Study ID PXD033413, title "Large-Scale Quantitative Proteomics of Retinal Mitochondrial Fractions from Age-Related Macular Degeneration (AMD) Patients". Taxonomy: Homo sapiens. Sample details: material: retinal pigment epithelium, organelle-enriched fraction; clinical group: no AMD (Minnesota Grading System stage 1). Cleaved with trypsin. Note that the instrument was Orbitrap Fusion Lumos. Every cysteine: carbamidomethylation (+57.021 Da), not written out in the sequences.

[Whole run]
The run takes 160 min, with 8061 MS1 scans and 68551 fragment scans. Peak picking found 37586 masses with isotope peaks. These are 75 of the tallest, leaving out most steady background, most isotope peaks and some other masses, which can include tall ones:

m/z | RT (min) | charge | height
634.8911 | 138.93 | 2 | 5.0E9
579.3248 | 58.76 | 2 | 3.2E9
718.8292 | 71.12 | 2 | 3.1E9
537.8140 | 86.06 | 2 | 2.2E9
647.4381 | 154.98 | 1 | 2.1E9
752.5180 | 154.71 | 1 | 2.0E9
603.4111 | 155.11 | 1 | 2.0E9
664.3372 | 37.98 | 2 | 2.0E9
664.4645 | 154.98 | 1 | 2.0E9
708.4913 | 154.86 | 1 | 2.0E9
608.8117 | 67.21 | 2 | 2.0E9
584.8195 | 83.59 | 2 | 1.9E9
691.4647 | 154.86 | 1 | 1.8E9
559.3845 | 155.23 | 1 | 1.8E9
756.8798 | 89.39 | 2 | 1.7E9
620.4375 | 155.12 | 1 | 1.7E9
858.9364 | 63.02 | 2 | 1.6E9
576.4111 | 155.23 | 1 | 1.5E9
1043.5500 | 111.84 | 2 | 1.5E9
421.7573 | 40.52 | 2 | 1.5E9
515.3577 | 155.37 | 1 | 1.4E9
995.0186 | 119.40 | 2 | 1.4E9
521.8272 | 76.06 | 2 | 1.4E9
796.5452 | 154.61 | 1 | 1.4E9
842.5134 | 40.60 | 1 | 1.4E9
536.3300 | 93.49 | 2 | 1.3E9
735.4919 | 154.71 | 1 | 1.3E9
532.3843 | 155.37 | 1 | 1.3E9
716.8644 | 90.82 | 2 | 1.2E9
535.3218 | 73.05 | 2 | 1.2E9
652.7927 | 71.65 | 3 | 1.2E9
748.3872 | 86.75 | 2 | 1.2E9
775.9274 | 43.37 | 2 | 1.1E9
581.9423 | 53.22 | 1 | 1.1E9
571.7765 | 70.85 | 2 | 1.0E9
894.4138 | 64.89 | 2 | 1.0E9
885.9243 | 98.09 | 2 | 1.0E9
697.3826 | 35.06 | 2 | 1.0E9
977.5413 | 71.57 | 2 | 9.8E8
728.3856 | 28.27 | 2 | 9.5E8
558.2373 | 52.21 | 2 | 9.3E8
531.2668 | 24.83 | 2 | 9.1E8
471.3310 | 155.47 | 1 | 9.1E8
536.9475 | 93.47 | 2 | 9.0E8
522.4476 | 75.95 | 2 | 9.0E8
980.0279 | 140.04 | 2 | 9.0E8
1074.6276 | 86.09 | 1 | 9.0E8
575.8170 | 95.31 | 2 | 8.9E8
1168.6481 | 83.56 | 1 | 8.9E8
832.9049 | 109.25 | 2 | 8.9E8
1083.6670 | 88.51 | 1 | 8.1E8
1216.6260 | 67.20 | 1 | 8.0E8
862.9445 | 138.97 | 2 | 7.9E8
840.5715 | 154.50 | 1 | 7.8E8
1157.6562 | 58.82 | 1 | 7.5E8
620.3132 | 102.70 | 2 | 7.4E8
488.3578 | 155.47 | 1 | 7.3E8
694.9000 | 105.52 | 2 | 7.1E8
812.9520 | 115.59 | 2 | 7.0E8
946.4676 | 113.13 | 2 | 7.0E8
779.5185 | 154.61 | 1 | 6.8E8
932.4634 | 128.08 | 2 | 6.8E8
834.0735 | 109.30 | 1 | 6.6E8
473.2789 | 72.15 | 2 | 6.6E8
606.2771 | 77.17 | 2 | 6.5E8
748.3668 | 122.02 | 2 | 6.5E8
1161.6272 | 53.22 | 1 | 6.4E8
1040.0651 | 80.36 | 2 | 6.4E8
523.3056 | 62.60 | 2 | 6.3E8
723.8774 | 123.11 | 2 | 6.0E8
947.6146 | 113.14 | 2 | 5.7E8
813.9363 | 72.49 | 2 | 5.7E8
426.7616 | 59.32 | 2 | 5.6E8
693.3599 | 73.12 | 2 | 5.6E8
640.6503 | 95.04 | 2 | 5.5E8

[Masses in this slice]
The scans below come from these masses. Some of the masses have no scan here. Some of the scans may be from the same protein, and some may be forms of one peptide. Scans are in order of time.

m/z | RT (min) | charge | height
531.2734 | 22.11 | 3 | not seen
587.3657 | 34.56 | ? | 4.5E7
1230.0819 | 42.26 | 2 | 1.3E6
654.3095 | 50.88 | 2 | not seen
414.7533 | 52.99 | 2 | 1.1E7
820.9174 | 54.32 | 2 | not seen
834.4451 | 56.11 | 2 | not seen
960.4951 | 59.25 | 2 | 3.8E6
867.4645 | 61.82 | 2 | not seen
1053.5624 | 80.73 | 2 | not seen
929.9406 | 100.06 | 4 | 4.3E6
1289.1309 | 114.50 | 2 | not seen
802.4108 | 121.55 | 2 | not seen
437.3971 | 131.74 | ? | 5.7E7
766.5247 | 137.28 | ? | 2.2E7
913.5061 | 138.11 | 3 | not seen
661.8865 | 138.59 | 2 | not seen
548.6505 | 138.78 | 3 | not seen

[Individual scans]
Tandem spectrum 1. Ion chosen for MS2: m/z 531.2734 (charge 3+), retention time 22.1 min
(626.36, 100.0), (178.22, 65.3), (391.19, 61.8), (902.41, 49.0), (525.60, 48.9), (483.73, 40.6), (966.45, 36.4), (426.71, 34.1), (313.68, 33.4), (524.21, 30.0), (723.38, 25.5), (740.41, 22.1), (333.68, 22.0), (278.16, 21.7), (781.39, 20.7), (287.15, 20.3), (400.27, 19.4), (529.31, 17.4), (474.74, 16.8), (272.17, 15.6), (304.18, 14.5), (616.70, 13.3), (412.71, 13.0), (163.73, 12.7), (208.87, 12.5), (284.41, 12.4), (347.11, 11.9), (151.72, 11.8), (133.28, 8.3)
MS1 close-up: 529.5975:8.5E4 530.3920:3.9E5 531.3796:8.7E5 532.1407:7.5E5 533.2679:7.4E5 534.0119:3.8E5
Fragment annotation: 272.17 (y2); 400.27 (y3); 529.31 (y4); 626.36 (y5); 313.68 (y5^2); 740.41 (y6); 304.18 (b2); 333.68 (b5^2); 781.39 (b6); 391.19 (b6^2); 426.71 (b7^2); 966.45 (b8); 483.73 (b8^2); 723.38 (y6-NH3); 287.15 (b2-NH3); 525.60 (precursor-NH3^3)
Top candidate: FRPHQDANPEKPR
Reliability: 99%
Could also be: n/a
Source protein: Cell surface hyaluronidase CEMIP2 (CEMIP2, Q9UHN6)

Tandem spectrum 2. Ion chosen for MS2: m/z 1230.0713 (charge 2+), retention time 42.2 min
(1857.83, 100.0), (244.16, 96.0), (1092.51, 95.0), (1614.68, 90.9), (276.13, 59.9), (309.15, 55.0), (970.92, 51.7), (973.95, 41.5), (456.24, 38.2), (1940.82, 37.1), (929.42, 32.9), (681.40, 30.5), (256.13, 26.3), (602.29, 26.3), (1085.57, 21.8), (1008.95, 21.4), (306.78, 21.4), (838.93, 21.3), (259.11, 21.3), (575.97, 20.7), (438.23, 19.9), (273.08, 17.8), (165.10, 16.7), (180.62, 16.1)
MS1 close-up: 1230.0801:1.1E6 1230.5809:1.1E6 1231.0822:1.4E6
Fragment annotation: 244.16 (y2); 456.24 (y4); 681.40 (y6); 1857.83 (y17); 929.42 (y17^2); 1092.51 (y21^2); 276.13 (b2); 602.29 (b6); 438.23 (y4-H2O); 259.11 (b2-NH3); 256.13 (int PAS)
Top candidate: FQPASAPAEDCISSSTEPKPDPK
Reliability: 60%
Could also be: n/a
Source protein: Cytoskeleton-associated protein 5 (CKAP5, Q14008), if the peptide is right

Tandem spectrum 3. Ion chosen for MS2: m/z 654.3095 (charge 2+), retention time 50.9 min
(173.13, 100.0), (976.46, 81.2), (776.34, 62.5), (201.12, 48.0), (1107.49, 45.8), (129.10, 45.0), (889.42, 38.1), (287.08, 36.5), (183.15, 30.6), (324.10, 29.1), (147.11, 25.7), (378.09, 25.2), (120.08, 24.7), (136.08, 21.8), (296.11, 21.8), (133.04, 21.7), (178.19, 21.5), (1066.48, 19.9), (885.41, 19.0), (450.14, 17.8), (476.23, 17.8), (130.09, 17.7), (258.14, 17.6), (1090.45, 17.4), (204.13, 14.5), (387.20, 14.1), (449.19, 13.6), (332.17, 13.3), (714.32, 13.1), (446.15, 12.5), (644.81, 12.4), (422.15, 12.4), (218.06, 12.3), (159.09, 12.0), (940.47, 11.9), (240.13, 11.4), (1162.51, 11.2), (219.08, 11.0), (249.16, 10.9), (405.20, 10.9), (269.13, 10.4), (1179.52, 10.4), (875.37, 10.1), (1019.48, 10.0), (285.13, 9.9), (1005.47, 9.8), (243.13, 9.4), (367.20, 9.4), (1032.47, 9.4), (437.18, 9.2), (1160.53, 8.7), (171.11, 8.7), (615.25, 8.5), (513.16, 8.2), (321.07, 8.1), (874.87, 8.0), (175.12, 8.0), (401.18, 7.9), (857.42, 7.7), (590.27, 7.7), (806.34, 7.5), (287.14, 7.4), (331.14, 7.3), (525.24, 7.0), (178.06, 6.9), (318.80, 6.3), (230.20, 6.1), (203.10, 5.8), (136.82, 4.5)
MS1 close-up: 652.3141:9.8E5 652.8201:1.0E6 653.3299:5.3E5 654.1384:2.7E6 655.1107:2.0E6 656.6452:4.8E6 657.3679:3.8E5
Fragment annotation: 147.11 (y1); 405.20 (y3); 776.34 (y7); 889.42 (y8); 976.46 (y9); 1107.49 (y10); 201.12 (b2); 332.17 (b3); 1032.47 (b10); 129.10 (y1-H2O); 130.09 (y1-NH3); 258.14 (y2-H2O); 401.18 (b4-H2O); 885.41 (b9-H2O); 173.13 (a2); 171.11 (int LG); 219.08 (int MS)
Top candidate: SLMSLGNEAEEK
Reliability: 99%
Could also be: n/a
Source protein: Zinc finger ZZ-type and EF-hand domain-containing protein 1 (ZZEF1, O43149)

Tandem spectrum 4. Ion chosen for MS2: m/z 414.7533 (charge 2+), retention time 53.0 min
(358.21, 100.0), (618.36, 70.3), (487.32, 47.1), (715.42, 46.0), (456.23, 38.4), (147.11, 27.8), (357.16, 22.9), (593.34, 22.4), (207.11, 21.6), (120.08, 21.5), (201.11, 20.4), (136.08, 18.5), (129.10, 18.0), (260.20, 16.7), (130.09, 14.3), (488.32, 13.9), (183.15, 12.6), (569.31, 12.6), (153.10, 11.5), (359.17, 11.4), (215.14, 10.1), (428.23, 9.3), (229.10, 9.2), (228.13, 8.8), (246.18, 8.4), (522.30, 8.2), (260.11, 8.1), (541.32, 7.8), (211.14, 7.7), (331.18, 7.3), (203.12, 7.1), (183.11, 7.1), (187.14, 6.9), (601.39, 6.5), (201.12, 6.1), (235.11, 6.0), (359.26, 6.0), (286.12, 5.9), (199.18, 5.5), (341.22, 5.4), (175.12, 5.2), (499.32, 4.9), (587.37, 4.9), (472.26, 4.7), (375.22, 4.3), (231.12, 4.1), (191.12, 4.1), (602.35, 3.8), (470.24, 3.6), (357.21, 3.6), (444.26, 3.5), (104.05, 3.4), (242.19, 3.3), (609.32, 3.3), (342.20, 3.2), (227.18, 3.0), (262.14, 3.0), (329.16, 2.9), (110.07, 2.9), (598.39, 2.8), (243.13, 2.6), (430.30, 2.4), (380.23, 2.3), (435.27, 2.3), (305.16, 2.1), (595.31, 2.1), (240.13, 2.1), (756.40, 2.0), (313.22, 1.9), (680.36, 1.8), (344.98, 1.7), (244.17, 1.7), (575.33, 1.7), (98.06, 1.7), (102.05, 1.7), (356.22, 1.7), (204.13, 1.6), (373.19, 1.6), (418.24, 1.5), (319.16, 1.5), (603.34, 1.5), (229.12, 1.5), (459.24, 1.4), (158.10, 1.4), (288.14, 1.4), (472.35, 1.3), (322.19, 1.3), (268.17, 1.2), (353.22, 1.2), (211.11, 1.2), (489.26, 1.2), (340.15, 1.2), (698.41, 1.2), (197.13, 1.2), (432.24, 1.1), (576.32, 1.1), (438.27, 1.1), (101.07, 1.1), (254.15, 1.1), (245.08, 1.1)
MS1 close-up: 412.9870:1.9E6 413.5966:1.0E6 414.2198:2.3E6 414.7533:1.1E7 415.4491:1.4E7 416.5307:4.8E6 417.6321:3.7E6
Fragment annotation: 147.11 (y1); 260.20 (y2); 359.26 (y3); 430.30 (y4); 487.32 (y5); 244.17 (y5^2); 618.36 (y6); 715.42 (y7); 358.21 (y7^2); 211.14 (b2); 470.24 (b5); 569.31 (b6); 129.10 (y1-H2O); 130.09 (y1-NH3); 242.19 (y2-H2O); 183.15 (a2); 541.32 (a6); 201.11 (int PM-CO); 228.13 (int GAV); 229.10 (int PM); 260.11 (int MGA); 286.12 (int PMG); 341.22 (int GAVI); 357.16 (int PMGA); 359.17 (int MGAV); 456.23 (int PMGAV); 104.05 (Imm-M)
Top candidate: LPMGAVIK
Reliability: 99%
Could also be: n/a
Source protein: Amine oxidase [flavin-containing] A (MAOA, P21397)

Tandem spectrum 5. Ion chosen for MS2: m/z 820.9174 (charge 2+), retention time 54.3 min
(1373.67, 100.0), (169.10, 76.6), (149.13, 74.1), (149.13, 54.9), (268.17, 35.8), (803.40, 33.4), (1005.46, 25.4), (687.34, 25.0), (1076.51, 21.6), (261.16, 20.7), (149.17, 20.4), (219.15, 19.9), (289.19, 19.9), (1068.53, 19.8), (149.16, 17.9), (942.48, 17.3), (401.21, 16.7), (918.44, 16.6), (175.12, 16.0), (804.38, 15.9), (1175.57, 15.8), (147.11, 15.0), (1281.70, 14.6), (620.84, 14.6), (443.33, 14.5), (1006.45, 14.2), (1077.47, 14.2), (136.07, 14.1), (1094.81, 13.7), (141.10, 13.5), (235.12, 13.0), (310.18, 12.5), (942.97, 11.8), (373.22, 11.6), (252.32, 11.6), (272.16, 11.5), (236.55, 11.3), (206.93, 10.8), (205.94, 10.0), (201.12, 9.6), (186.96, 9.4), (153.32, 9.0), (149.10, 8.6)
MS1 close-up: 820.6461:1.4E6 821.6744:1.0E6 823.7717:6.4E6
Fragment annotation: 147.11 (y1); 918.44 (y8); 1005.46 (y9); 1076.51 (y10); 1175.57 (y11); 1373.67 (y13); 687.34 (y13^2); 169.10 (b2); 268.17 (b3); 141.10 (a2); 272.16 (int TVA)
Top candidate: PAVPTVASSTDMLHSK
Reliability: 90%
Could also be: n/a
Source protein: Cytoskeleton-associated protein 5 (CKAP5, Q14008)

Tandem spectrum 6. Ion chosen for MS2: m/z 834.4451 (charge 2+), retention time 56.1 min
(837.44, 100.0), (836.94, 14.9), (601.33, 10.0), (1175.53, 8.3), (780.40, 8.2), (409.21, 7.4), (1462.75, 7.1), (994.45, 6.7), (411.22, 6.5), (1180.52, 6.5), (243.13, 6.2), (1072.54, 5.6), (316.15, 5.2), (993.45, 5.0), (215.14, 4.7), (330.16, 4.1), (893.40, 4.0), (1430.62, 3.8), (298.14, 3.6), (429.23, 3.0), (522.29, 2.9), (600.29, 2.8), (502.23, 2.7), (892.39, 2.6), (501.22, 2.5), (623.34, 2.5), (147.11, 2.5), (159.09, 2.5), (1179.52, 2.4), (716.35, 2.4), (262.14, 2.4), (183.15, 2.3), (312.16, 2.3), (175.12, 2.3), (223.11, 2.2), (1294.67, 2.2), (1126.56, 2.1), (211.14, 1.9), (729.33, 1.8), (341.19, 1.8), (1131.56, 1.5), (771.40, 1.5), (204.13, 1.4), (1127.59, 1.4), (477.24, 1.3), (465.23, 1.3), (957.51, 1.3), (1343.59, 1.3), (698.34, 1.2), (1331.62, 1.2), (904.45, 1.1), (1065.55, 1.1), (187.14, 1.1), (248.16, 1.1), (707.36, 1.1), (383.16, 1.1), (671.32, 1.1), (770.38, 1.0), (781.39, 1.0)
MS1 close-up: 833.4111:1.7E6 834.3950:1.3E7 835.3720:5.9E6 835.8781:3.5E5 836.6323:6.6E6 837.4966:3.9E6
Fragment annotation: nothing assigned
Top candidate: none found

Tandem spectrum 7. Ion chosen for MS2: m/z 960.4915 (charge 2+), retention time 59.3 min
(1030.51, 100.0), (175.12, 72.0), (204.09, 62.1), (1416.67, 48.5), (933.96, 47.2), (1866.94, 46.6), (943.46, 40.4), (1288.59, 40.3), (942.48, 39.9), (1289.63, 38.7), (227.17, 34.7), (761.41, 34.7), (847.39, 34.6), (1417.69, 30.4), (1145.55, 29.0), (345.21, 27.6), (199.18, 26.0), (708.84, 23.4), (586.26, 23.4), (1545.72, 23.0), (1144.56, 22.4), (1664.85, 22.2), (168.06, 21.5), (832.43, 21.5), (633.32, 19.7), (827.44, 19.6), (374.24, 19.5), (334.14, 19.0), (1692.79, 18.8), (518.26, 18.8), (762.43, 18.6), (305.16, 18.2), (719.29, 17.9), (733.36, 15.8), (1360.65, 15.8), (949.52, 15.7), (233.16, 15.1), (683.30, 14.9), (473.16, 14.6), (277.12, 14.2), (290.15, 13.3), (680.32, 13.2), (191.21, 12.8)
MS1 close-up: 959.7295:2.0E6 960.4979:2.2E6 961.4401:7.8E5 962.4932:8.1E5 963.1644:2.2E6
Fragment annotation: 175.12 (y1); 1145.55 (y9); 1417.69 (y12); 1545.72 (y13); 1692.79 (y14); 227.17 (b2); 374.24 (b3); 199.18 (a2)
Top candidate: ILFQNTGRAWEDLEAR selected as M+1
Reliability: 55%
Could also be: n/a
Source protein: Centrosomal protein of 170 kDa protein B (CEP170B, Q9Y4F5), if the peptide is right

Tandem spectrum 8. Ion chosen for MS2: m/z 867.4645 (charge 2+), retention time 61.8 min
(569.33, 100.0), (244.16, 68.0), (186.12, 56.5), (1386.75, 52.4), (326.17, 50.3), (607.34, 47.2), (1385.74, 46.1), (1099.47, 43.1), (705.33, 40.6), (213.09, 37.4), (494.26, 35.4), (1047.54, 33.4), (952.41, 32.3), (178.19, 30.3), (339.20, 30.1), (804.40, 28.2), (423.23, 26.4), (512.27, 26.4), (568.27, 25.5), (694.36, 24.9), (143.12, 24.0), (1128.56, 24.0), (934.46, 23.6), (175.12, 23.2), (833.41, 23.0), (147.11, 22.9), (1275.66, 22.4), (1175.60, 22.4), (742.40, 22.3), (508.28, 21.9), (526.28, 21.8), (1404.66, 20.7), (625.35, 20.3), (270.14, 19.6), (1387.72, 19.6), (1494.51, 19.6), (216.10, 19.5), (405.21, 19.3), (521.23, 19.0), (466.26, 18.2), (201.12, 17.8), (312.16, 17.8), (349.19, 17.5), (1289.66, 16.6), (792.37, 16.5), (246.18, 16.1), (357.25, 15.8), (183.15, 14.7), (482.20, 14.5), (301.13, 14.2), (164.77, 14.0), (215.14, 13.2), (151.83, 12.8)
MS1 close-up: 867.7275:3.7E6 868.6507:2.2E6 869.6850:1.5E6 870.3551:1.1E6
Fragment annotation: 147.11 (y1); 246.18 (y2); 521.23 (y4); 833.41 (y7); 934.46 (y8); 1047.54 (y9); 1175.60 (y10); 1385.74 (y12); 349.19 (b3); 607.34 (b11^2); 1386.75 (y12 iso1)
Top candidate: YGKPLQLTLQACDVK
Reliability: 99%
Could also be: n/a
Source protein: Zinc finger ZZ-type and EF-hand domain-containing protein 1 (ZZEF1, O43149)

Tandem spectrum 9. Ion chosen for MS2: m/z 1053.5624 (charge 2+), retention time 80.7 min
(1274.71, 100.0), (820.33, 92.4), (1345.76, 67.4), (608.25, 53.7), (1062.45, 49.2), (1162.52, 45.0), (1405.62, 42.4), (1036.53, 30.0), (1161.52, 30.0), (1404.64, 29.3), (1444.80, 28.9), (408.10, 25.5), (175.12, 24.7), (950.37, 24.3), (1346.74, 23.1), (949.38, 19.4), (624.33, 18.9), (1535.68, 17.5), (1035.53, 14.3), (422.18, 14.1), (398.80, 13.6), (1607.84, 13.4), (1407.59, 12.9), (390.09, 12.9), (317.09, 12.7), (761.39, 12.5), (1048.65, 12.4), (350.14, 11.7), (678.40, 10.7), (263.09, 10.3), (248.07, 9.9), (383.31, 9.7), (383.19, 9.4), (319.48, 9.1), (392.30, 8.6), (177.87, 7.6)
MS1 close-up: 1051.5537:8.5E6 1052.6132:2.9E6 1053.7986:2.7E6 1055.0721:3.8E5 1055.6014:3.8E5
Fragment annotation: 175.12 (y1); 678.40 (y5); 1274.71 (y10); 1345.76 (y11); 1444.80 (y12); 761.39 (b7); 350.14 (int GEY)
Top candidate: LAQGEYVAPEKIENIYIR
Reliability: 90%
Could also be: n/a
Source protein: Long-chain-fatty-acid--CoA ligase 6 (ACSL6, Q9UKU0)

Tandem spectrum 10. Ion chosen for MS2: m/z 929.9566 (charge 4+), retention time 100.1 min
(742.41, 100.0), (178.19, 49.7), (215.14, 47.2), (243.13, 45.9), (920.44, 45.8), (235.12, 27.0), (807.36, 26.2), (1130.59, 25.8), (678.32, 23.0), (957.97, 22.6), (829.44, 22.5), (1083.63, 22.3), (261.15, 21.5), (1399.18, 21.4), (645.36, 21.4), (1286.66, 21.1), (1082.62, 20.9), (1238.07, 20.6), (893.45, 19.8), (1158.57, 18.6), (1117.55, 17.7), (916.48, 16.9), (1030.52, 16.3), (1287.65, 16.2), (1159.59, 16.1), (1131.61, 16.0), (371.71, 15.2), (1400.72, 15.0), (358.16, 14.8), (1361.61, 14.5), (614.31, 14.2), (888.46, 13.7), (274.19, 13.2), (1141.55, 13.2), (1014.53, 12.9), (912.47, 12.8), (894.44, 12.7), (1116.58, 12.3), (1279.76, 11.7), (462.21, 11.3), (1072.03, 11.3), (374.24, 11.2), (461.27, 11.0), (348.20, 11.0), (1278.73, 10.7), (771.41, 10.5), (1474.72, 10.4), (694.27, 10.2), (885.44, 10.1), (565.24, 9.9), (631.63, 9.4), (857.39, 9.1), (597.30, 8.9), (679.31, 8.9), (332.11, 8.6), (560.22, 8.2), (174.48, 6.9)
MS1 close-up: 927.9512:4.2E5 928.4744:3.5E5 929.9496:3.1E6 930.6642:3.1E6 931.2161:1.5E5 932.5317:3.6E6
Fragment annotation: 261.15 (y2); 374.24 (y3); 461.27 (y4); 645.36 (y6); 742.41 (y7); 371.71 (y7^2); 829.44 (y8); 916.48 (y9); 1030.52 (y10); 1158.57 (y11); 1286.66 (y12); 771.41 (y15^2); 893.45 (y17^2); 957.97 (y18^2); 1014.53 (y19^2); 1072.03 (y20^2); 1399.18 (y26^2); 243.13 (b2); 358.16 (b3); 807.36 (b7); 920.44 (b8); 1130.59 (b10); 1141.55 (y11-NH3); 215.14 (a2); 235.12 (int PH); 332.11 (int EDS); 348.20 (int PHI)
Top candidate: IEDSQPHIPLIDDTDLEEDAALKQNSSPPSSLNK
Reliability: 99%
Could also be: n/a
Source protein: Plasma membrane calcium-transporting ATPase 2 (ATP2B2, Q01814)

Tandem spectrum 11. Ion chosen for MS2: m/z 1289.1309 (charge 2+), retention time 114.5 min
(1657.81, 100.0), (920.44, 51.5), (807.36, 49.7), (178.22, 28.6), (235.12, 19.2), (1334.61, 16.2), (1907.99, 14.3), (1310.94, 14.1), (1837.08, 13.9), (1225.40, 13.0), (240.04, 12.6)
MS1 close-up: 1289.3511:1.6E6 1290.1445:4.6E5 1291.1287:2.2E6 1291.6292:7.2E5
Fragment annotation: 1334.61 (y12); 1657.81 (y15); 1907.99 (y17); 807.36 (b7); 920.44 (b8); 235.12 (int PH)
Top candidate: IEDSQPHIPLIDDTDLEEDAALK
Reliability: 60%
Could also be: n/a
Source protein: Plasma membrane calcium-transporting ATPase 2 (ATP2B2, Q01814), if the peptide is right

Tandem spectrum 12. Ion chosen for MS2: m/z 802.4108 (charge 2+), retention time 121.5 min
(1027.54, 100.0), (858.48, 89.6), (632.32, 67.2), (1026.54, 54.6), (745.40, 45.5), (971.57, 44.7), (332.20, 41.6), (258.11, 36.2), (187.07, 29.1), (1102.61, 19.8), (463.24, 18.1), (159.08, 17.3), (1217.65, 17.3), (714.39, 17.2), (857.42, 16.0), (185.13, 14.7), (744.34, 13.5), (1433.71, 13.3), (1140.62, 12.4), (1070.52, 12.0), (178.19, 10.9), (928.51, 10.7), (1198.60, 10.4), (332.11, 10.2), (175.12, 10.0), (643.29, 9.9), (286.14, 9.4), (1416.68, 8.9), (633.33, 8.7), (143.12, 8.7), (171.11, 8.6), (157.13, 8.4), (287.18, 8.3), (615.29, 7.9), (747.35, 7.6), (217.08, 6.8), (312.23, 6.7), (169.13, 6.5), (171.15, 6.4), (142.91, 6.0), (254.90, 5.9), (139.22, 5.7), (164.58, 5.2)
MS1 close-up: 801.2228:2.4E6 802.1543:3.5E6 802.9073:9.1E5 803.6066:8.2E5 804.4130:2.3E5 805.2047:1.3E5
Fragment annotation: 175.12 (y1); 632.32 (y5); 745.40 (y6); 858.48 (y7); 971.57 (y8); 1102.61 (y9); 1217.65 (y10); 1433.71 (y12); 171.11 (b2); 286.14 (b3); 615.29 (y5-NH3); 1416.68 (y12-NH3); 143.12 (a2); 217.08 (int DT)
Top candidate: AVDTDMIILPCLSR
Reliability: 99%
Could also be: n/a
Source protein: Zinc finger ZZ-type and EF-hand domain-containing protein 1 (ZZEF1, O43149)

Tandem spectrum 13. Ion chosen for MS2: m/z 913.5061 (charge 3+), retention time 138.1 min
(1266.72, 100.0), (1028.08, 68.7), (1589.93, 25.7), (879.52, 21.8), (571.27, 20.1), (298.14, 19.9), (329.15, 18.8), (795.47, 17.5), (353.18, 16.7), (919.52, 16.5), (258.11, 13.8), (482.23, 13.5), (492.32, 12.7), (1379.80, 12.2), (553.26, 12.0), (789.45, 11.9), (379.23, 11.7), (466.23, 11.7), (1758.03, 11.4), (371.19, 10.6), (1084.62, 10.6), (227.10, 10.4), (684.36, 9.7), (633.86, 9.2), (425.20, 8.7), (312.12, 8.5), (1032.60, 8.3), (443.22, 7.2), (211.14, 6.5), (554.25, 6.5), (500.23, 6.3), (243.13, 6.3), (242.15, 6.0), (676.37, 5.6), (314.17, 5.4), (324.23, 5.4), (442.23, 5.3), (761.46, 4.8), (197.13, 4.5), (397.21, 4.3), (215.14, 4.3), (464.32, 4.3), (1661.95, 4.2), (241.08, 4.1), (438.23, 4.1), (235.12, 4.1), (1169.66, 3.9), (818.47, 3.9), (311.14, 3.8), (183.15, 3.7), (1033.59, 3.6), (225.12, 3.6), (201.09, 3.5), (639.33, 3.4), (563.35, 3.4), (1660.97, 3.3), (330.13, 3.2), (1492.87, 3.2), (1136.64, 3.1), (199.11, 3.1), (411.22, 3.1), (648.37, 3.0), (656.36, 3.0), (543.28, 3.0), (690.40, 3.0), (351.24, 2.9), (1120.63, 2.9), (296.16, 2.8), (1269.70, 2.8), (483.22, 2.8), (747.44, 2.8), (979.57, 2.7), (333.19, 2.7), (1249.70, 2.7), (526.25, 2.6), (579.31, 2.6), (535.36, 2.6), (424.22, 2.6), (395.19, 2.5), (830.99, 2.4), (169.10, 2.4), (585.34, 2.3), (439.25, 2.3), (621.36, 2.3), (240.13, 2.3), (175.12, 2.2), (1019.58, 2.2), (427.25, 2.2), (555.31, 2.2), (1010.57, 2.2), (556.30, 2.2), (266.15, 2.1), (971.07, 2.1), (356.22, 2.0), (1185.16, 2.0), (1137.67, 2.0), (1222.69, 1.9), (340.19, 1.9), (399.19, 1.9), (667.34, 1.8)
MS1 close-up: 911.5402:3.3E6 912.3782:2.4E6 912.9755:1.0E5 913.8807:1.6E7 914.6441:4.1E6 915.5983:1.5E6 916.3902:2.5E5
Fragment annotation: 175.12 (y1); 333.19 (y3); 747.44 (y7); 818.47 (y8); 919.52 (y9); 1032.60 (y10); 1169.66 (y11); 585.34 (y11^2); 1266.72 (y12); 633.86 (y12^2); 1379.80 (y13); 690.40 (y13^2); 1492.87 (y14); 1589.93 (y15); 795.47 (y15^2); 1660.97 (y16); 830.99 (y16^2); 1758.03 (y17); 879.52 (y17^2); 1028.08 (y20^2); 1084.62 (y21^2); 243.13 (b2); 371.19 (b3); 500.23 (b4); 571.27 (b5); 684.36 (b6); 1249.70 (y12-NH3); 225.12 (b2-H2O); 353.18 (b3-H2O); 482.23 (b4-H2O); 553.26 (b5-H2O); 215.14 (a2); 543.28 (a5); 656.36 (a6); 169.10 (int AP); 183.15 (int LP-CO); 199.11 (int PE-CO); 201.09 (int EA); 211.14 (int LP); 227.10 (int PE); 235.12 (int PH); 240.13 (int APA); 242.15 (int LQ); 258.11 (int QE); 266.15 (int PAP); 296.16 (int EAL-H2O); 298.14 (int PEA); 311.14 (int QEA-H2O); 314.17 (int EAL); 324.23 (int PLL); 329.15 (int QEA); 340.19 (int LPE); 379.23 (int PAPL); 395.19 (int PEAP); 411.22 (int EALP); 442.23 (int LQEA); 466.23 (int PEAPA); 492.32 (int PAPLL)
Top candidate: ELQEALPEAPAPLLPHITATSLLGTR
Reliability: 99%
Could also be: n/a
Source protein: Bcl-2-like protein 13 (BCL2L13, Q9BXK5)

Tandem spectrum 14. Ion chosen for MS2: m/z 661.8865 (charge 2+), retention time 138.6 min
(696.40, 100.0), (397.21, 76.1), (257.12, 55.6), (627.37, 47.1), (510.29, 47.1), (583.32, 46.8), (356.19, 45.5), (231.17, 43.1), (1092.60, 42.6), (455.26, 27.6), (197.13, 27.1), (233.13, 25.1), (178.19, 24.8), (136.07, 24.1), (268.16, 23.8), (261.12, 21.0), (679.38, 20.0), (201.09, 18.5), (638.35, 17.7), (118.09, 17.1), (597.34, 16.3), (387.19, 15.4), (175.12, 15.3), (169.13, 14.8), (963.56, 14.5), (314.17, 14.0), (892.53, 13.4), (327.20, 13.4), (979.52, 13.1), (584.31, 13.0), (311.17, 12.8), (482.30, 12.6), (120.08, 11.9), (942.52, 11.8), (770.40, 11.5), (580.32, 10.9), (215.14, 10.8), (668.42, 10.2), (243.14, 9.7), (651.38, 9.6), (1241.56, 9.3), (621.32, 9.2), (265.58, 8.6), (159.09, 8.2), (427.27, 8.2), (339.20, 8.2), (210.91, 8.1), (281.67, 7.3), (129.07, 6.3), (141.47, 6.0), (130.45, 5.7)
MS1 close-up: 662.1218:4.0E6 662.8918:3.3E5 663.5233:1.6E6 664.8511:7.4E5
Fragment annotation: 118.09 (y1); 231.17 (y2); 627.37 (y6); 129.07 (b2); 257.12 (b3); 356.19 (b4); 455.26 (b5); 583.32 (b6); 696.40 (b7); 963.56 (b10); 1092.60 (b11); 679.38 (b7-NH3); 169.13 (int PV-CO); 197.13 (int PV); 201.09 (int AE); 215.14 (int EI-CO); 243.14 (int EI); 268.16 (int PVA); 314.17 (int AEI); 327.20 (int QVV); 339.20 (int QIP); 397.21 (int PVAE); 510.29 (int PVAEI)
Top candidate: AGQVVQIPVAEIV
Reliability: 99%
Could also be: n/a
Source protein: Plasma membrane calcium-transporting ATPase 2 (ATP2B2, Q01814)

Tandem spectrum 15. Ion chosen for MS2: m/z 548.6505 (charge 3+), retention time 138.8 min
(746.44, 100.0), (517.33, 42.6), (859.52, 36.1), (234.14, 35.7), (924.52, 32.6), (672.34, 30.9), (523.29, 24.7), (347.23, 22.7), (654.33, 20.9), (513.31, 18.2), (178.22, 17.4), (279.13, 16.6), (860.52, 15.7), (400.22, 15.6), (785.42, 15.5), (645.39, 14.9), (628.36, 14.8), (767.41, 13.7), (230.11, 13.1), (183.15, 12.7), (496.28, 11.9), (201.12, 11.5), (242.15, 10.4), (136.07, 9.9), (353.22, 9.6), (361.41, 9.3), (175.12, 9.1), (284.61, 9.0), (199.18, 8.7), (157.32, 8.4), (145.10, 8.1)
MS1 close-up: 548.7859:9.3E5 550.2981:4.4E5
Fragment annotation: 234.14 (y2); 347.23 (y3); 517.33 (y5); 645.39 (y6); 746.44 (y7); 859.52 (y8); 353.22 (b4); 672.34 (b7); 785.42 (b8); 523.29 (b6-H2O); 654.33 (b7-H2O); 767.41 (b8-H2O); 183.15 (a2); 201.12 (int IS); 230.11 (int TQ); 400.22 (int ITQG)
Top candidate: PLAATSMLITQGLISK
Reliability: 99%
Could also be: n/a
Source protein: OCIA domain-containing protein 1 (OCIAD1, Q9NX40)

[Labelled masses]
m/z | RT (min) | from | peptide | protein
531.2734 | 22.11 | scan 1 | FRPHQDANPEKPR | CEMIP2
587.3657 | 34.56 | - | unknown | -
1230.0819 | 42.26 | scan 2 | FQPASAPAEDCISSSTEPKPDPK (uncertain) | CKAP5, if the peptide is right
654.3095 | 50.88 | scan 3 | SLMSLGNEAEEK | ZZEF1
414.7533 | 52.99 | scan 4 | LPMGAVIK | MAOA
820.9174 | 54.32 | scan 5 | PAVPTVASSTDMLHSK | CKAP5
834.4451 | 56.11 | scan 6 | unknown | -
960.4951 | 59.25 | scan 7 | ILFQNTGRAWEDLEAR selected as M+1 (uncertain) | CEP170B, if the peptide is right
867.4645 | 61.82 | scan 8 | YGKPLQLTLQACDVK | ZZEF1
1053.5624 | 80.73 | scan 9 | LAQGEYVAPEKIENIYIR | ACSL6
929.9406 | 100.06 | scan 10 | IEDSQPHIPLIDDTDLEEDAALKQNSSPPSSLNK | ATP2B2
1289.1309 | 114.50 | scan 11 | IEDSQPHIPLIDDTDLEEDAALK (uncertain) | ATP2B2, if the peptide is right
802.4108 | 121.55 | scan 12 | AVDTDMIILPCLSR | ZZEF1
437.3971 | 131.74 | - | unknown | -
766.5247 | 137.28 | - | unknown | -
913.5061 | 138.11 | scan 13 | ELQEALPEAPAPLLPHITATSLLGTR | BCL2L13
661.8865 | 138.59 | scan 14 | AGQVVQIPVAEIV | ATP2B2
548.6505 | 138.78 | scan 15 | PLAATSMLITQGLISK | OCIAD1

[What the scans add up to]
- Scans 3, 8 and 12: 3 peptides of Zinc finger ZZ-type and EF-hand domain-containing protein 1 (ZZEF1, O43149). These scans cover residues 524-538, 1392-1403 and 2536-2549 of its 2961 residues.
- Scans 10 and 14: 2 peptides of Plasma membrane calcium-transporting ATPase 2 (ATP2B2, Q01814). These scans cover residues 197-209 and 1175-1208 of its 1243 residues. Scan 11 may belong here too.